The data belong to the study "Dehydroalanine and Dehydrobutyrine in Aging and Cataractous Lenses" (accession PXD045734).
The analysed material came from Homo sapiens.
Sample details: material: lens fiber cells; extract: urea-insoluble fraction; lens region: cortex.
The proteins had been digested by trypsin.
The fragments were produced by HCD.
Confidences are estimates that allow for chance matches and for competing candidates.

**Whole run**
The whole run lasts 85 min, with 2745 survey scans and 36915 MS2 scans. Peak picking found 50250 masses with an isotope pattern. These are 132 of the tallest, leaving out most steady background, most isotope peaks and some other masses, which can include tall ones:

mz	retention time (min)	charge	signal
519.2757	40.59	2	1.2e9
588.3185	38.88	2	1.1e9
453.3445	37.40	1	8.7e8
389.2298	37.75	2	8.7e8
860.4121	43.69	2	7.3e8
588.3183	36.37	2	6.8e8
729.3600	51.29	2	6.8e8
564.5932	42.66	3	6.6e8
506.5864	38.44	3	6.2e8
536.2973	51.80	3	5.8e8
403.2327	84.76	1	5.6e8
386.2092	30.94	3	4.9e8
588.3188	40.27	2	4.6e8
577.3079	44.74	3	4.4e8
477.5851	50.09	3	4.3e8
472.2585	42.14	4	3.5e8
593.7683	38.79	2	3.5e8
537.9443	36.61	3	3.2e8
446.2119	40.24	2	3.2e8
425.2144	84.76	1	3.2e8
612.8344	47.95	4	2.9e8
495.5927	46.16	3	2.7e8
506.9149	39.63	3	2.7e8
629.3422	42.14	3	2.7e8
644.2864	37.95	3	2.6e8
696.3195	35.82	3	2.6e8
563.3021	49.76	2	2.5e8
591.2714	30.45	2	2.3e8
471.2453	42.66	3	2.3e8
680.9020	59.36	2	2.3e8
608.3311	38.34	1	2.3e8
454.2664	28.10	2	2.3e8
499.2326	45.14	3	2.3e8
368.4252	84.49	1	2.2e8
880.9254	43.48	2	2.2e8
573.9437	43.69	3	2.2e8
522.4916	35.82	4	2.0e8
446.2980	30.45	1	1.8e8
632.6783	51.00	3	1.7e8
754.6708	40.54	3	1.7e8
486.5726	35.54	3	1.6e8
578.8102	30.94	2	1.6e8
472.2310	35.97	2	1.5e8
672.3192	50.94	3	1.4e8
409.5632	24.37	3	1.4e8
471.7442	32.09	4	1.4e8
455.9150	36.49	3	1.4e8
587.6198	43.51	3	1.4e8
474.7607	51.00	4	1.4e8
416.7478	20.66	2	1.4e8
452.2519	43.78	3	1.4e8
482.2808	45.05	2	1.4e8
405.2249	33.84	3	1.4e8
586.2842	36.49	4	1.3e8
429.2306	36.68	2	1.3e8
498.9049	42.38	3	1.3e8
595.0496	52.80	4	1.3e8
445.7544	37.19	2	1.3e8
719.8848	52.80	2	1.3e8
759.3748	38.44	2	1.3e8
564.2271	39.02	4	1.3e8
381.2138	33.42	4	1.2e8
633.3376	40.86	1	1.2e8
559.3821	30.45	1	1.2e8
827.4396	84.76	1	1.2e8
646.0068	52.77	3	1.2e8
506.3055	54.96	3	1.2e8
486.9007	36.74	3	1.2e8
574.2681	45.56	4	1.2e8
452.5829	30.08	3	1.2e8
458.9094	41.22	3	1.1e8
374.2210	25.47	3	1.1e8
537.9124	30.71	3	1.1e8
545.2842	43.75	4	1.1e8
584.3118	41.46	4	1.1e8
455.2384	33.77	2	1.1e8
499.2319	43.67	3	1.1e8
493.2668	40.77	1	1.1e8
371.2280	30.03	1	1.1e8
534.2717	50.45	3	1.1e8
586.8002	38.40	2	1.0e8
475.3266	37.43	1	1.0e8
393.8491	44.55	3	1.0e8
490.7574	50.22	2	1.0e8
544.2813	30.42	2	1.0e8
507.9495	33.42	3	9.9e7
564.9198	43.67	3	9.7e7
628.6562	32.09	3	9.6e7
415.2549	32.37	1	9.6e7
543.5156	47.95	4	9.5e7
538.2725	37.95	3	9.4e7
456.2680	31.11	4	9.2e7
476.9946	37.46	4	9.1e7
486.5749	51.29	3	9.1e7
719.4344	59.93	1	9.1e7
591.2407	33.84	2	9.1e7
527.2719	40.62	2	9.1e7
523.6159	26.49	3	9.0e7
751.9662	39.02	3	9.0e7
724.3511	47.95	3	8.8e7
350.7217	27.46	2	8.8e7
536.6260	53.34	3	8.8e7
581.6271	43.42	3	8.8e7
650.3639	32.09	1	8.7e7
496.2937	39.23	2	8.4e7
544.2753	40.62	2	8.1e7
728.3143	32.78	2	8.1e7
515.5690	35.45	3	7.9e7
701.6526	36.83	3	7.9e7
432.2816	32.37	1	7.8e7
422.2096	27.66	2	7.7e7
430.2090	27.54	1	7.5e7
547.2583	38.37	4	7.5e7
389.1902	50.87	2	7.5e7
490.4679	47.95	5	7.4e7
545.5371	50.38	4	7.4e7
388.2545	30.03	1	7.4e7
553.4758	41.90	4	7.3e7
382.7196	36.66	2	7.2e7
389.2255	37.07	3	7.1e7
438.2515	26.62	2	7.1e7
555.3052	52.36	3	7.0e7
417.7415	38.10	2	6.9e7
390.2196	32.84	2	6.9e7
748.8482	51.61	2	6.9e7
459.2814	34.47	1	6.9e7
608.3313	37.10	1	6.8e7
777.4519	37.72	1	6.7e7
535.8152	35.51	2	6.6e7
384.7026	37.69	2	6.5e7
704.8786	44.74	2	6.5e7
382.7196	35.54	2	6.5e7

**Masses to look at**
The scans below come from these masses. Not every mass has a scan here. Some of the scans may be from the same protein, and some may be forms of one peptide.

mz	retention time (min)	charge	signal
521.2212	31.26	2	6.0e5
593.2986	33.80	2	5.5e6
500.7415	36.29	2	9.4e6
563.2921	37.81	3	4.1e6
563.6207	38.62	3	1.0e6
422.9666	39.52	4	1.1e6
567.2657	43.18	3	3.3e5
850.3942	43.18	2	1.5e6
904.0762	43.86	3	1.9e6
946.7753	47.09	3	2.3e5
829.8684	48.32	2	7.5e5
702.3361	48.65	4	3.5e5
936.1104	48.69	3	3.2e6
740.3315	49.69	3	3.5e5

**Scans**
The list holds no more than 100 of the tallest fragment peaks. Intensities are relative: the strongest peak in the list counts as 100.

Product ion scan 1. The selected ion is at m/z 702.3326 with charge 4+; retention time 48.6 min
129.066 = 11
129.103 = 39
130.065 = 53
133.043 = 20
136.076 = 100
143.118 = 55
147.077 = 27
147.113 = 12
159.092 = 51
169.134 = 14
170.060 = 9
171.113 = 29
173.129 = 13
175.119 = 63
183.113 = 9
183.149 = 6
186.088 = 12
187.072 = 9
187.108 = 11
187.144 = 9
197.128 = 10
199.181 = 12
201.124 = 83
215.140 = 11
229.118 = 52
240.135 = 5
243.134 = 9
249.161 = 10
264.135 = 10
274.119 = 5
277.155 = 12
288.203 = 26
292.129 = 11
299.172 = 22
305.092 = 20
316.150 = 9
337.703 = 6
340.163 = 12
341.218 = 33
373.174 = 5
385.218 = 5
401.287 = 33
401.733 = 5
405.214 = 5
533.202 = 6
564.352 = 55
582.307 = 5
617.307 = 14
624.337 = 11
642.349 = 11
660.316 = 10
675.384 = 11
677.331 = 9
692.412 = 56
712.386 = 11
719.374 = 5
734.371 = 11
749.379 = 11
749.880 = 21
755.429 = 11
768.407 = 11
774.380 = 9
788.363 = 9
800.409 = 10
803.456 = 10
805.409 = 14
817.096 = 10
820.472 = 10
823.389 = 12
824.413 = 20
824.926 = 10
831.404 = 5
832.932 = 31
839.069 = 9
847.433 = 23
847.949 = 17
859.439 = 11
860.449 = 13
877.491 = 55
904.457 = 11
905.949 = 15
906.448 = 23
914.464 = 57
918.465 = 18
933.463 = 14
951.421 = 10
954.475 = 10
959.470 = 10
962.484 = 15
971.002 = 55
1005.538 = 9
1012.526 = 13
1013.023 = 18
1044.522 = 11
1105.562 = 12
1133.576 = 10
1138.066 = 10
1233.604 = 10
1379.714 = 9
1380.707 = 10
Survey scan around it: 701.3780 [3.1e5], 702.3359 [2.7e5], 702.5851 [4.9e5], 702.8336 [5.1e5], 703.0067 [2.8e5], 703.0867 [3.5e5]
Best hit: VESGC(cam)WM(ox)LYERPNYQGQQYLLR [0.99]
Source protein: Gamma-crystallin C (CRYGC, P07315)
Fragment matches:
136.076  Y immonium
201.124  a2
175.119  y1
914.464  y14++
692.412  y5
971.002  y15++
877.491  y7
564.352  y4
229.118  b2
159.092  W immonium
401.287  y3
832.932  y13++
288.203  y2
906.448  y14-NH3++ isotope
305.092  internal SGC(cam)
824.413  y13-NH3++
133.043  C(cam) immonium
1013.023  y16-CH4SO++ isotope
905.949  y14-NH3++
962.484  y15-NH3++
1012.526  y16-CH4SO++
277.155  internal LY
186.088  internal QG
292.129  internal YQ
1044.522  y16++
675.384  y5-NH3
768.407  y12++
249.161  internal LY-CO
820.472  y6
264.135  internal YQ-CO
1380.707  y11 isotope
1379.714  y11
1005.538  y8
316.150  b3
533.202  b5
373.174  b4
405.214  internal QYL

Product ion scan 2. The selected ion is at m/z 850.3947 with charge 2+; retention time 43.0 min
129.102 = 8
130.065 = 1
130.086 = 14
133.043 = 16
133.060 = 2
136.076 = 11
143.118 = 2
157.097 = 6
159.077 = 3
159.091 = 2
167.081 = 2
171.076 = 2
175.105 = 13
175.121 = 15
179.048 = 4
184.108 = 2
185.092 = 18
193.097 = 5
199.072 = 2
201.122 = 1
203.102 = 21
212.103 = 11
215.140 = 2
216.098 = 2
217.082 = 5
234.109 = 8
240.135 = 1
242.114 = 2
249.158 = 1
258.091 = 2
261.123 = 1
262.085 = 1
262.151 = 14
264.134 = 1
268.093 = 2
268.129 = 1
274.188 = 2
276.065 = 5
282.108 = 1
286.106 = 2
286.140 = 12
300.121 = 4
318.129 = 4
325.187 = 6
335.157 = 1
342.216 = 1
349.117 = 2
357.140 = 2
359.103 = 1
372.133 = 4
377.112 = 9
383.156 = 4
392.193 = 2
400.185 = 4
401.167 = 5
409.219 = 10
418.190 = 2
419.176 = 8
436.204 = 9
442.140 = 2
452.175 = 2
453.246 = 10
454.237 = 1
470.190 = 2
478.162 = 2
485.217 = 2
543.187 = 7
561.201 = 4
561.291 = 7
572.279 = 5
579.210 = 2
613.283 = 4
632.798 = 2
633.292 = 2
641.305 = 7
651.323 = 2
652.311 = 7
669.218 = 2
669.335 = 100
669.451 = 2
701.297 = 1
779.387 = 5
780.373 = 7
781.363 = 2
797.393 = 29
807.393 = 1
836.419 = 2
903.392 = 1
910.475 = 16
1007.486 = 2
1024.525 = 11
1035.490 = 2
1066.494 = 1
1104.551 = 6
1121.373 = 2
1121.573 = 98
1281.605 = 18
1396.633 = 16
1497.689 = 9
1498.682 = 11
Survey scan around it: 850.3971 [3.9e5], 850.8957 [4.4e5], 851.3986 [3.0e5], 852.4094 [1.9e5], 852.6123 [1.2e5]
Best hit: TTTDC(cam)PNLQPYFSR [0.99]
Source protein: Gamma-crystallin C (CRYGC, P07315)
Fragment matches:
669.335  y5
1121.573  y9
797.393  y6
203.102  b2
185.092  b2-H2O
1281.605  y10
133.043  C(cam) immonium
910.475  y7
1396.633  y11
175.121  y1
262.151  y2
175.105  a2
286.140  b3-H2O
136.076  Y immonium
1024.525  y8
1498.682  y12 isotope
212.103  internal PN
453.246  internal PNLQ
409.219  y3
1497.689  y12
377.112  internal TDC(cam)
419.176  b4
652.311  y5-NH3
780.373  y6-NH3
641.305  y10++
561.291  y9++
325.187  internal PNL
1104.551  y9-NH3
401.167  b4-H2O
572.279  y4
779.387  y6-H2O
217.082  internal TD
276.065  internal DC(cam)
561.201  b5-H2O
318.129  internal TTD
372.133  internal C(cam)PN
300.121  internal TTD-H2O
1007.486  y8-NH3
632.798  y10-NH3++
651.323  y5-H2O
258.091  internal C(cam)P
199.072  internal TD-H2O
485.217  internal C(cam)PNL
478.162  internal TTDC(cam)
392.193  y3-NH3
579.210  b5
184.108  internal PN-CO
903.392  b8
261.123  internal PY
359.103  internal TDC(cam)-H2O

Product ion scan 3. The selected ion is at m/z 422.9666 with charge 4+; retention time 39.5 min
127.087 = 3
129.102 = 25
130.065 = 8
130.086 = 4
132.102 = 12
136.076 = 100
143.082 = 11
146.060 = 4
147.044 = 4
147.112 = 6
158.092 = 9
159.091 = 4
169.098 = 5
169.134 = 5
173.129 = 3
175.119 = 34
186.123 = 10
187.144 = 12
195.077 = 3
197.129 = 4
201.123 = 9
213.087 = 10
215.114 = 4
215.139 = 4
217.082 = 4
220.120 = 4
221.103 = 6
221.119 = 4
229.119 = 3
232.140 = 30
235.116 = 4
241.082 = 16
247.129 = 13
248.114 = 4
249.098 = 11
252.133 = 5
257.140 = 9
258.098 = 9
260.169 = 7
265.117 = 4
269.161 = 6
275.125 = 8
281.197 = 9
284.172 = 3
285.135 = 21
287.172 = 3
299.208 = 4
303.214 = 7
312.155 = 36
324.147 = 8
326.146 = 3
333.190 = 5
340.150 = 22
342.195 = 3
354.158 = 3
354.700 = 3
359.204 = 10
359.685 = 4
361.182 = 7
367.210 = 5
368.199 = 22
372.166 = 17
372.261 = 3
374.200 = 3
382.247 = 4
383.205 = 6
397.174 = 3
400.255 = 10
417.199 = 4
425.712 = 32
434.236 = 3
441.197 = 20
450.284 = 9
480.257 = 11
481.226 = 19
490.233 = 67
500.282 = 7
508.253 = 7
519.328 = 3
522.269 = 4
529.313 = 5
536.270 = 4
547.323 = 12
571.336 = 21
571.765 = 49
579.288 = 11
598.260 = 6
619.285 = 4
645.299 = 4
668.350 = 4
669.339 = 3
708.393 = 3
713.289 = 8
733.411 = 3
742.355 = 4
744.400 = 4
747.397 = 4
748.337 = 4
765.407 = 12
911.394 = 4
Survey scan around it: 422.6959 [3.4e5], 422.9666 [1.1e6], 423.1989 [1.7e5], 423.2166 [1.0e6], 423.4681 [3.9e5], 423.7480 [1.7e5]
Best hit: GKITFYEDRAFQ(deam)GR [0.99]
Source protein: Gamma-crystallin C (CRYGC, P07315) (or a close relative)
Fragment matches:
136.076  Y immonium
490.233  y8++
571.765  y9++
175.119  y1
425.712  y7++
232.140  y2
368.199  y6++
481.226  y8-H2O++
187.144  internal IT-CO
547.323  b5
579.288  y5
400.255  b4
186.123  b2
281.197  b3-H2O
158.092  y1-NH3
361.182  y3
508.253  y4
169.098  b2-NH3
529.313  b5-H2O
382.247  b4-H2O
299.208  b3
417.199  y7-NH3++
359.685  y6-NH3++
197.129  internal IT-H2O
215.139  internal IT
215.114  y2-NH3
645.299  y10++
372.261  a4
519.328  a5

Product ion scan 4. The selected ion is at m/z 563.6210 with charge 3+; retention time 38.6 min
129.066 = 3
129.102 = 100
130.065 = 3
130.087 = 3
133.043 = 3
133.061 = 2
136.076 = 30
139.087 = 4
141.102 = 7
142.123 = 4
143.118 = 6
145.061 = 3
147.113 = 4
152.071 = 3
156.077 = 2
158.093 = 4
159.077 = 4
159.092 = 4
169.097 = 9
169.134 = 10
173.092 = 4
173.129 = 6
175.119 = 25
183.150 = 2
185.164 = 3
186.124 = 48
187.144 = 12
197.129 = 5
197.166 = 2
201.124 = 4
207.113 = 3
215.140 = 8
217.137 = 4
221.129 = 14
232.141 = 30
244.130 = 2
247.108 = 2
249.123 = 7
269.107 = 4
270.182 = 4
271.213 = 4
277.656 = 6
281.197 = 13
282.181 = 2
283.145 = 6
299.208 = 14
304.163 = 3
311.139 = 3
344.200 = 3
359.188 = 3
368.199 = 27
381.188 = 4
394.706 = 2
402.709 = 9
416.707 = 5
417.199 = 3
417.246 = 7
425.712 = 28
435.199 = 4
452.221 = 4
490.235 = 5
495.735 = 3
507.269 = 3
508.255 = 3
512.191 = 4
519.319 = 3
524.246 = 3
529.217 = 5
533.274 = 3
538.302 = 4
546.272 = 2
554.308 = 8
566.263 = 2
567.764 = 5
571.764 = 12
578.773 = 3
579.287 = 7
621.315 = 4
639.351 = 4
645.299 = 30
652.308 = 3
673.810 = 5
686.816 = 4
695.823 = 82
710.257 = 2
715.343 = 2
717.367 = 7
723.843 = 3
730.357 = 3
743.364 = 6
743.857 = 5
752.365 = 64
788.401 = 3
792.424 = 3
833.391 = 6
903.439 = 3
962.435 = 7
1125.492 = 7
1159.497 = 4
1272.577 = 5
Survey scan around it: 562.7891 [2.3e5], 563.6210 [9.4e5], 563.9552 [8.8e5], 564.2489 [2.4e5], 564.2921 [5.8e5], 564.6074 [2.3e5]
The same neutral mass as scan 3, at another charge. The peaks in common include that scan's y2, y4, y5, y6++, y7++, y8++, y9++ and y10++.
Best hit: GKITFYEDRAFQ(deam)GR [0.98]
Source protein: Gamma-crystallin C (CRYGC, P07315) (or a close relative)
Fragment matches:
695.823  y11++
752.365  y12++
186.124  b2
232.141  y2
645.299  y10++
136.076  Y immonium
425.712  y7++
368.199  y6++
175.119  y1
299.208  b3
221.129  internal TF-CO
281.197  b3-H2O
571.764  y9++
187.144  internal IT-CO
169.097  b2-NH3
215.140  internal IT
249.123  internal TF
579.287  y5
141.102  b3-H2O++
1125.492  y9-NH3
962.435  y8-NH3
743.364  y12-H2O++
833.391  y7-NH3
283.145  internal FY-CO
197.129  internal IT-H2O
416.707  y7-H2O++
490.235  y8++
743.857  y12-NH3++
158.093  y1-NH3
686.816  y11-H2O++
271.213  a3
508.255  y4
417.199  y7-NH3++
311.139  internal FY
282.181  b3-NH3

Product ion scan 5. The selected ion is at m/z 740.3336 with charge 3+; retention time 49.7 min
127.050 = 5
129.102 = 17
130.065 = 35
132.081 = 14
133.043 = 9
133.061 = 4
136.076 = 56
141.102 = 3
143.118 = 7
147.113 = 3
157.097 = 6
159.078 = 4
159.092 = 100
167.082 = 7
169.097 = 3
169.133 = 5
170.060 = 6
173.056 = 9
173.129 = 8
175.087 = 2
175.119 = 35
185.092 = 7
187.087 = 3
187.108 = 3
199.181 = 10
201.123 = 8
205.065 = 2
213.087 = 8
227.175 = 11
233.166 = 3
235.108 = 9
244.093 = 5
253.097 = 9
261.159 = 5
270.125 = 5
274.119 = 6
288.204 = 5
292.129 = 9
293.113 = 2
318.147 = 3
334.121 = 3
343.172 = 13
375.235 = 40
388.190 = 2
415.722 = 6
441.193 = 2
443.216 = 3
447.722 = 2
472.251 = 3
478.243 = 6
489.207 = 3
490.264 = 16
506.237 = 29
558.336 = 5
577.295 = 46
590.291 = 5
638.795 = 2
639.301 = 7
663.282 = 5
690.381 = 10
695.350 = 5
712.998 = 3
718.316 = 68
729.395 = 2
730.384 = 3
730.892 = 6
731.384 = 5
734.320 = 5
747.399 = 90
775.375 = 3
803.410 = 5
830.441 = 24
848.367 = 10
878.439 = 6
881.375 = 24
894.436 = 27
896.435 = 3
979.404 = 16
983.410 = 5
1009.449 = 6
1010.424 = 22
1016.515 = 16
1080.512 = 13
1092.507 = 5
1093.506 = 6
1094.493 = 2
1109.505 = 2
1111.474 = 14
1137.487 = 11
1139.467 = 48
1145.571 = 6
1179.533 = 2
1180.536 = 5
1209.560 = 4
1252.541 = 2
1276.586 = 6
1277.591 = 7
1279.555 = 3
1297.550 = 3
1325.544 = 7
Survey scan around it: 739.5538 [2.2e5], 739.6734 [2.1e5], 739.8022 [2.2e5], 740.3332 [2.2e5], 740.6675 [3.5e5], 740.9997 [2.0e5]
Best hit: RGEYPDYQ(deam)Q(deam)WM(ox)GLSDSIR [0.99]
Source protein: Gamma-crystallin C (CRYGC, P07315) (or a close relative)
Fragment matches:
159.092  W immonium
747.399  y7
718.316  b6
136.076  Y immonium
1139.467  b9
577.295  y5
375.235  y3
175.119  y1
506.237  b4
894.436  y8
881.375  b7
830.441  y8-CH4SO
1010.424  b8
490.264  y4
1016.515  y9-CH4SO
1111.474  a9
1080.512  y9
343.172  b3
690.381  y6
848.367  y14-H2O++
213.087  internal PD
201.123  internal LS
173.129  internal LS-CO
1325.544  b10
185.092  internal PD-CO
415.722  y8-CH4SO++
478.243  a4
734.320  prec-H2O+++
288.204  y2
663.282  b10++
1209.560  y10
489.207  b4-NH3
1297.550  a10
318.147  internal M(ox)GL
334.121  internal WM(ox)
472.251  y4-H2O
293.113  internal EY
729.395  y7-H2O
447.722  y8++
441.193  b7++
205.065  internal M(ox)G

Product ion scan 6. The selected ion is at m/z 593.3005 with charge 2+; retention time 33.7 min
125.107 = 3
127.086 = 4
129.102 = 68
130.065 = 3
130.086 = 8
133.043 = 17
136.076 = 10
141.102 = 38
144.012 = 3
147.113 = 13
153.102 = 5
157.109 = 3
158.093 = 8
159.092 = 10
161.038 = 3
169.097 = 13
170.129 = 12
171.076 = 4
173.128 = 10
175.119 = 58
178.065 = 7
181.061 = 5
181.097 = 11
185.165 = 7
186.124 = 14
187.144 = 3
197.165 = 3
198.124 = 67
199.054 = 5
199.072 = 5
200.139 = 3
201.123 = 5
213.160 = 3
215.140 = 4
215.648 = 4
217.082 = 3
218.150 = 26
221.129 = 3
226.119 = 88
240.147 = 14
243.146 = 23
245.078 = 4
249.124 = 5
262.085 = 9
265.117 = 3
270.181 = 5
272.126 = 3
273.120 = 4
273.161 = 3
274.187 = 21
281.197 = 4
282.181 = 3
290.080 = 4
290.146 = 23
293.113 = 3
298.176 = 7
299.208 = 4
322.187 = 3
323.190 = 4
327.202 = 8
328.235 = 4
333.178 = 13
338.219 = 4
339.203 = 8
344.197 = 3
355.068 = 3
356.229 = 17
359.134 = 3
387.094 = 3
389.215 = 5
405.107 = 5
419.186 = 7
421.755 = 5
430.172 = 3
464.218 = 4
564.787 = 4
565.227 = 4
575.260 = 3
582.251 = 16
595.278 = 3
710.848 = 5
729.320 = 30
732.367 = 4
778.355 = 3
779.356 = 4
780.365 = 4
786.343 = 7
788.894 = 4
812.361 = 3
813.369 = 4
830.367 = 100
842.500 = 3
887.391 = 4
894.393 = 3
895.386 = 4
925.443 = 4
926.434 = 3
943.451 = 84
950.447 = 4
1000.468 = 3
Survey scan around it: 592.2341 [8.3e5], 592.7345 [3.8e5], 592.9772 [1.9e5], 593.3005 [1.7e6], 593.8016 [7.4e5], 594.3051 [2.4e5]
Best hit: GK(cam)ITFYEDR [0.70]; (cam)-GKITFYEDR [0.05]; something unlisted [0.25]
Too few site-determining ions to place the modification firmly.
Source protein: Gamma-crystallin C (CRYGC, P07315) (or a close relative), if the peptide is right
Fragment matches under the best match:
830.367  y6
226.119  b2-NH3
943.451  y7
175.119  y1
729.320  y5
243.146  b2
290.146  y2
356.229  b3
582.251  y4
136.076  Y immonium
158.093  y1-NH3
339.203  b3-NH3
419.186  y3
249.124  internal TF
925.443  y7-H2O
565.227  y4-NH3
564.787  y8++
338.219  b3-H2O
273.120  y2-NH3
245.078  internal ED
215.140  internal IT
328.235  a3
299.208  internal K(cam)I
157.109  y1-H2O
221.129  internal TF-CO
293.113  internal YE
265.117  internal YE-CO
217.082  internal ED-CO
812.361  y6-H2O
187.144  internal IT-CO

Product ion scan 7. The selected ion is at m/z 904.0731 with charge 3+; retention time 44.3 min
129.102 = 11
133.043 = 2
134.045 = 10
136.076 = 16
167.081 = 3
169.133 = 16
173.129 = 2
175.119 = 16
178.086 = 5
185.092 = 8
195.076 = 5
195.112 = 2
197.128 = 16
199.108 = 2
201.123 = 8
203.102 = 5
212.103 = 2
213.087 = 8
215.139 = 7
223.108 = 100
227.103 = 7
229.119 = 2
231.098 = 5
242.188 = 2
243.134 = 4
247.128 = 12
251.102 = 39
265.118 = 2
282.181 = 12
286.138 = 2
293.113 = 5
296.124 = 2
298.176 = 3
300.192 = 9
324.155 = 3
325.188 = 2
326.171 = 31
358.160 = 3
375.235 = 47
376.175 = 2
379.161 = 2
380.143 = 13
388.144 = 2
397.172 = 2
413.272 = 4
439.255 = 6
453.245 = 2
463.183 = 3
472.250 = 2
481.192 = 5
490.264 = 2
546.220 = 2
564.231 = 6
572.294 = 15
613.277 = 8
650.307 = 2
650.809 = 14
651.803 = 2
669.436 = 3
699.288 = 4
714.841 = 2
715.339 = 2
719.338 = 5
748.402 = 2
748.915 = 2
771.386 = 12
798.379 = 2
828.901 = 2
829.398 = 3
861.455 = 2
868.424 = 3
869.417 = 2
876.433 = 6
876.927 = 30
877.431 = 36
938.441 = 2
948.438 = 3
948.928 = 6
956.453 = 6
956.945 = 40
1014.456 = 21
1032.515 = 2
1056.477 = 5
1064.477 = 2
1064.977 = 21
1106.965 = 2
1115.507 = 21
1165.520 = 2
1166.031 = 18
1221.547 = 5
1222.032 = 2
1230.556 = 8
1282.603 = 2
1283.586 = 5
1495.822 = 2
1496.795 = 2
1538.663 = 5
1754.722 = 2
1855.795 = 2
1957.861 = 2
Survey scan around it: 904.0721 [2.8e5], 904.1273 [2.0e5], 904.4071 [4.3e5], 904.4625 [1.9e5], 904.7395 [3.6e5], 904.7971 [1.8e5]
Best hit: SYETTTDC(cam)PNLQPYFSRC(cam)N(deam)SIR [0.99]
Source protein: Gamma-crystallin C (CRYGC, P07315)
Fragment matches:
223.108  a2
375.235  y3
956.945  y15++
251.102  b2
877.431  y14++ isotope
876.927  y14++
1115.507  y18++
1064.977  y17++
1014.456  y16++
1166.031  y19++
136.076  Y immonium
175.119  y1
650.809  y10++
380.143  b3
771.386  y12++
201.123  internal SI
213.087  internal ET-H2O
185.092  internal TT-H2O
1230.556  y20++
564.231  b5-H2O
293.113  internal YE
1056.477  y17-NH3++
481.192  b4
1221.547  y20-H2O++
203.102  internal TT
231.098  internal ET
1283.586  y10-NH3
948.438  y15-NH3++
463.183  b4-H2O
868.424  y14-NH3++
133.043  C(cam) immonium
173.129  internal SI-CO
1222.032  y20-NH3++
715.339  y11++ isotope
472.250  y4-H2O
453.245  internal PNLQ
1282.603  y10-H2O
265.118  internal YE-CO
714.841  y11++
212.103  internal PN
325.188  internal PNL
490.264  y4

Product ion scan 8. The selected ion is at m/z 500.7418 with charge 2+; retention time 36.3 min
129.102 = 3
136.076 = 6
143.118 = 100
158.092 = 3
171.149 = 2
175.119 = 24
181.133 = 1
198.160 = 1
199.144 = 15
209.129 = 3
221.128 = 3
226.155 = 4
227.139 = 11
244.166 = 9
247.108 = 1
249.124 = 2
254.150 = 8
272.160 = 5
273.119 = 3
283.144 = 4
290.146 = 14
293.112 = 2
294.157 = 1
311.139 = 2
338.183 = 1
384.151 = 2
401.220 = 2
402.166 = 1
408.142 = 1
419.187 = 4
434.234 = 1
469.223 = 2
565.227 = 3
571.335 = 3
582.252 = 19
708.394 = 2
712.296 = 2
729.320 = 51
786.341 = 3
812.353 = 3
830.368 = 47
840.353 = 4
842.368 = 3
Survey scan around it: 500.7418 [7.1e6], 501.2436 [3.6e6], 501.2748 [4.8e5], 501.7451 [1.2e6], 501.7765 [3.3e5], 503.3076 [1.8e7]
Best hit: (cam)-ITFYEDR [0.85]; something unlisted [0.15]
Source protein: Gamma-crystallin C (CRYGC, P07315) (or a close relative)
Fragment matches:
143.118  a1
729.320  y5
830.368  y6
175.119  y1
582.252  y4
290.146  y2
244.166  a2
254.150  b2-H2O
136.076  Y immonium
272.160  b2
419.187  y3
283.144  internal FY-CO
158.092  y1-NH3
273.119  y2-NH3
221.128  internal TF-CO
565.227  y4-NH3
812.353  y6-H2O
311.139  internal FY
293.112  internal YE
712.296  y5-NH3
249.124  internal TF
401.220  b3-H2O
408.142  internal YED
402.166  y3-NH3

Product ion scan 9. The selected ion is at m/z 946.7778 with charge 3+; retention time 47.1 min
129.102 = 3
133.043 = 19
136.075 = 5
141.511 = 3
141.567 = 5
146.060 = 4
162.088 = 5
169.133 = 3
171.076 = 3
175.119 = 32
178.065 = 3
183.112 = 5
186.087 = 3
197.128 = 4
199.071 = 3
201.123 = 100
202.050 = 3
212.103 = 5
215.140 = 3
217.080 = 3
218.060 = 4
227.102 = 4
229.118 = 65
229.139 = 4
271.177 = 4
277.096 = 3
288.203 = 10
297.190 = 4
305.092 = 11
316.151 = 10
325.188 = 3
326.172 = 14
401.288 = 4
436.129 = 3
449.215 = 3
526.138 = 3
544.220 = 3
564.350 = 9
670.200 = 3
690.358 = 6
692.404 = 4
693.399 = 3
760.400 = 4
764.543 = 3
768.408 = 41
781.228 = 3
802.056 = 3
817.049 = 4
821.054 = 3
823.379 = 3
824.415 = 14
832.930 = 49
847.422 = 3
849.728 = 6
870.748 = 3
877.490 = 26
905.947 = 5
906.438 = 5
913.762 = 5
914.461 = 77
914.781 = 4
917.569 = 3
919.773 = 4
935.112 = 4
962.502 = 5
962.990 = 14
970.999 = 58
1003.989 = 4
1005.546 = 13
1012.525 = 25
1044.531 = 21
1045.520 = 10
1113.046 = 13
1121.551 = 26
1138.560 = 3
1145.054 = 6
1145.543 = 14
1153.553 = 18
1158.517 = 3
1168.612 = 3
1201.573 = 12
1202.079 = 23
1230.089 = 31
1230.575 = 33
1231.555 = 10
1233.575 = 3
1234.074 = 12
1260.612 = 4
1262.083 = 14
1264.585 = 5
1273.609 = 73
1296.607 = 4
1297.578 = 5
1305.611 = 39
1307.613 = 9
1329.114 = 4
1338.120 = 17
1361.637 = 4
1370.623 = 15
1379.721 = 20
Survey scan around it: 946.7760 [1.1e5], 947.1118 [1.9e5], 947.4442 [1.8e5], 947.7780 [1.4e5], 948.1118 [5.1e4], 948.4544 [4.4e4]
Relative to scan 1, this peptide measures about 32.01 Da heavier. Shared peaks include that scan's y5, y7, y8, y12++, y13++, y14++, y15++ and y16++.
Best hit: VESGC(cam)W(diox)M(ox)LYERPNYQGQQYLLR [0.90]
Source protein: Gamma-crystallin C (CRYGC, P07315)
Fragment matches:
201.123  a2
914.461  y14++
229.118  b2
970.999  y15++
832.930  y13++
768.408  y12++
175.119  y1
1230.089  y19-CH4SO++
1121.551  y17-CH4SO++
877.490  y7
1012.525  y16-CH4SO++
1202.079  y18-CH4SO++ isotope
1044.531  y16++
133.043  C(cam) immonium
1153.553  y17++
1262.083  y19++
824.415  y13-NH3++
1005.546  y8
1201.573  y18-CH4SO++
305.092  internal SGC(cam)
316.151  b3
288.203  y2
564.350  y4
690.358  y11++
136.075  Y immonium
212.103  internal PN
905.947  y14-NH3++
271.177  y2-NH3
692.404  y5
401.288  y3
218.060  internal GC(cam)
1233.575  y18++
1168.612  y9
186.087  internal QG
199.071  internal ES-H2O
217.080  internal ES
449.215  internal YER
436.129  internal GC(cam)W(diox)

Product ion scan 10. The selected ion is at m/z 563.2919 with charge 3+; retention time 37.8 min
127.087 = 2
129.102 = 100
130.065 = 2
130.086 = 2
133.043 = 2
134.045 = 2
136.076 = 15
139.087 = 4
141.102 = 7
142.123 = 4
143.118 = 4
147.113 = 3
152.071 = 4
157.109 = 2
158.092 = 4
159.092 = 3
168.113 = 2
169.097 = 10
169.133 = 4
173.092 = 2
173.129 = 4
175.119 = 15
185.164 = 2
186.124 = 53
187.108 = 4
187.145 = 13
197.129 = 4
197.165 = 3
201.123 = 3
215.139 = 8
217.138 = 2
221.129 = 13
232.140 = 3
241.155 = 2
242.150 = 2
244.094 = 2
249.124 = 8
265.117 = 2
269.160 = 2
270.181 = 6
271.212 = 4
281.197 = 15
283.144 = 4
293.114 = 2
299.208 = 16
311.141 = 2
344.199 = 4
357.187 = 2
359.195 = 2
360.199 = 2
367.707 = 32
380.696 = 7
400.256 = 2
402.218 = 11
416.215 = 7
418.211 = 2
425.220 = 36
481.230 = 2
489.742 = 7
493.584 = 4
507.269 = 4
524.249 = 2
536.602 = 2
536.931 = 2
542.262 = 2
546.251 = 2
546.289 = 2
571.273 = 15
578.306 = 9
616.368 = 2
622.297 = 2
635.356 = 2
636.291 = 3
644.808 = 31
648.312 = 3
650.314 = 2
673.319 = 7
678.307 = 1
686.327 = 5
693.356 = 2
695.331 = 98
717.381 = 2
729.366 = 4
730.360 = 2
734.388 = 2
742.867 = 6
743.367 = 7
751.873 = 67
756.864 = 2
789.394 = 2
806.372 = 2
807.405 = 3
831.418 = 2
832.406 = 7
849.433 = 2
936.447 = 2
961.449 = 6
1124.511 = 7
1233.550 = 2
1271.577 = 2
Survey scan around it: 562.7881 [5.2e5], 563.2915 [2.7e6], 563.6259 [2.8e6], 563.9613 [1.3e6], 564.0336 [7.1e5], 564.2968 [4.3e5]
Compared with scan 3, the neutral mass is about 0.98 Da lighter. Shared peaks include scan 3's b2, b3, b4, y1 and y2. Moved by the same mass, divided by the ion's charge: that scan's y3 to 360.199, y4 to 507.269, y5 to 578.306, y6++ to 367.707, y7++ to 425.220.
Best hit: GKITFYEDRAFQGR [0.99]
Source protein: Gamma-crystallin C (CRYGC, P07315) (or a close relative)
Fragment matches:
695.331  y11++
751.873  y12++
186.124  b2
425.220  y7++
367.707  y6++
644.808  y10++
299.208  b3
281.197  b3-H2O
571.273  y9++
136.076  Y immonium
175.119  y1
187.145  internal IT-CO
221.129  internal TF-CO
169.097  b2-NH3
578.306  y5
215.139  internal IT
249.124  internal TF
1124.511  y9-NH3
141.102  b3-H2O++
743.367  y12-NH3++
832.406  y7-NH3
416.215  y7-H2O++
489.742  y8++
742.867  y12-H2O++
961.449  y8-NH3
686.327  y11-H2O++
197.129  internal IT-H2O
271.212  a3
283.144  internal FY-CO
158.092  y1-NH3
507.269  y4
636.291  y10-NH3++
807.405  y13-NH3++
232.140  y2
293.114  internal YE
717.381  y6-NH3
168.113  b2-H2O
849.433  y7
311.141  internal FY
400.256  b4
360.199  y3
359.195  y6-NH3++
265.117  internal YE-CO
693.356  b6-NH3
1271.577  y10-NH3
831.418  y7-H2O
157.109  y1-H2O
481.230  y8-NH3++
936.447  b8-H2O

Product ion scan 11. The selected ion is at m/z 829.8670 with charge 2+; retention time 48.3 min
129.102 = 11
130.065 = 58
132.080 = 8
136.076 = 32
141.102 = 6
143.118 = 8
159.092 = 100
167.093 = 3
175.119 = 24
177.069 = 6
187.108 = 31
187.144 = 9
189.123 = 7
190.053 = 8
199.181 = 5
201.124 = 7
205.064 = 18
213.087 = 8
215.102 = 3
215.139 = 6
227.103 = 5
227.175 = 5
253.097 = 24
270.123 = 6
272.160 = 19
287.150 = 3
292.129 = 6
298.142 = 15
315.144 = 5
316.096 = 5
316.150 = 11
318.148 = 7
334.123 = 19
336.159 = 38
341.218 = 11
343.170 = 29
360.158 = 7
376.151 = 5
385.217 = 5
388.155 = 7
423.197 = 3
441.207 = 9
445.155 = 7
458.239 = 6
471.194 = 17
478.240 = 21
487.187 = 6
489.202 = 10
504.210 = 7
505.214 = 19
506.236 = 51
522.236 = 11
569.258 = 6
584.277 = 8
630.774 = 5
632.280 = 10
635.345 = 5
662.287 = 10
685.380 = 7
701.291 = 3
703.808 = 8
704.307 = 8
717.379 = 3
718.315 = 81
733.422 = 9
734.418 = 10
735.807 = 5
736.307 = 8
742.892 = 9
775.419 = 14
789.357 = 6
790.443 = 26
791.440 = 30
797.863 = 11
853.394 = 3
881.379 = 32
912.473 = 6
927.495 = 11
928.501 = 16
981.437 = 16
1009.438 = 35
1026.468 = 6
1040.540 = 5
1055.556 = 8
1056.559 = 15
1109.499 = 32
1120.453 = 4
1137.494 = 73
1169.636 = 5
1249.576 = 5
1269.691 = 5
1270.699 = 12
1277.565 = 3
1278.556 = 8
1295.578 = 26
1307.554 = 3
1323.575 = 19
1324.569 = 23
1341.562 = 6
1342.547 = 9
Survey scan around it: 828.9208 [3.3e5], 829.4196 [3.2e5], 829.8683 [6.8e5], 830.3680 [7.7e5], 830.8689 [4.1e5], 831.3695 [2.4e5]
Compared with scan 5, this peptide measures about 560.26 Da lighter. Recurring here: scan 5's b3, b4, b6 and b7.
Best hit: RGEYPDYQQWM(ox)GL [0.99]
Source protein: Gamma-crystallin C (CRYGC, P07315) (or a close relative)
Fragment matches:
159.092  W immonium
718.315  b6
1137.494  b9
506.236  b4
336.159  y3
1009.438  b8
881.379  b7
136.076  Y immonium
1109.499  a9
343.170  b3
1295.578  a10
1324.569  b10 isotope
478.240  a4
272.160  y3-CH4SO
1323.575  b10
981.437  a8
797.863  prec-CH4SO++
522.236  y4
662.287  b10++
736.307  b11++ isotope
189.123  y2
318.148  y3-H2O
504.210  internal PDYQ
458.239  y4-CH4SO
376.151  internal YPD
735.807  b11++
701.291  b6-NH3

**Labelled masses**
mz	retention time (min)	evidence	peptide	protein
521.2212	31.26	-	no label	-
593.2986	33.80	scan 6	GK(cam)ITFYEDR (uncertain)	CRYGC (or a close relative), if the peptide is right
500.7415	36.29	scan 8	(cam)-ITFYEDR	CRYGC (or a close relative)
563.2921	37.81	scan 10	GKITFYEDRAFQGR	CRYGC (or a close relative)
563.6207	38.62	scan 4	GKITFYEDRAFQ(deam)GR	CRYGC (or a close relative)
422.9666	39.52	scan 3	GKITFYEDRAFQ(deam)GR	CRYGC (or a close relative)
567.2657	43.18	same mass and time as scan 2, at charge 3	TTTDC(cam)PNLQPYFSR	CRYGC
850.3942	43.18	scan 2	TTTDC(cam)PNLQPYFSR	CRYGC
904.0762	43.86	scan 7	SYETTTDC(cam)PNLQPYFSRC(cam)N(deam)SIR	CRYGC
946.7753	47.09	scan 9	VESGC(cam)W(diox)M(ox)LYERPNYQGQQYLLR	CRYGC
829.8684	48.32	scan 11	RGEYPDYQQWM(ox)GL	CRYGC (or a close relative)
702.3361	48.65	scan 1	VESGC(cam)WM(ox)LYERPNYQGQQYLLR	CRYGC
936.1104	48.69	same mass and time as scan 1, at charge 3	VESGC(cam)WM(ox)LYERPNYQGQQYLLR	CRYGC
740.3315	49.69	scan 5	RGEYPDYQ(deam)Q(deam)WM(ox)GLSDSIR	CRYGC (or a close relative)

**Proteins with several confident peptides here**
- Scans 1, 2, 3, 4, 5, 7, 8, 9, 10 and 11: 7 peptides of Gamma-crystallin C (CRYGC, P07315). These scans cover residues 2-77 of its 174 residues. 4 of the peptides could also come from a close relative. Scan 6 may belong here too.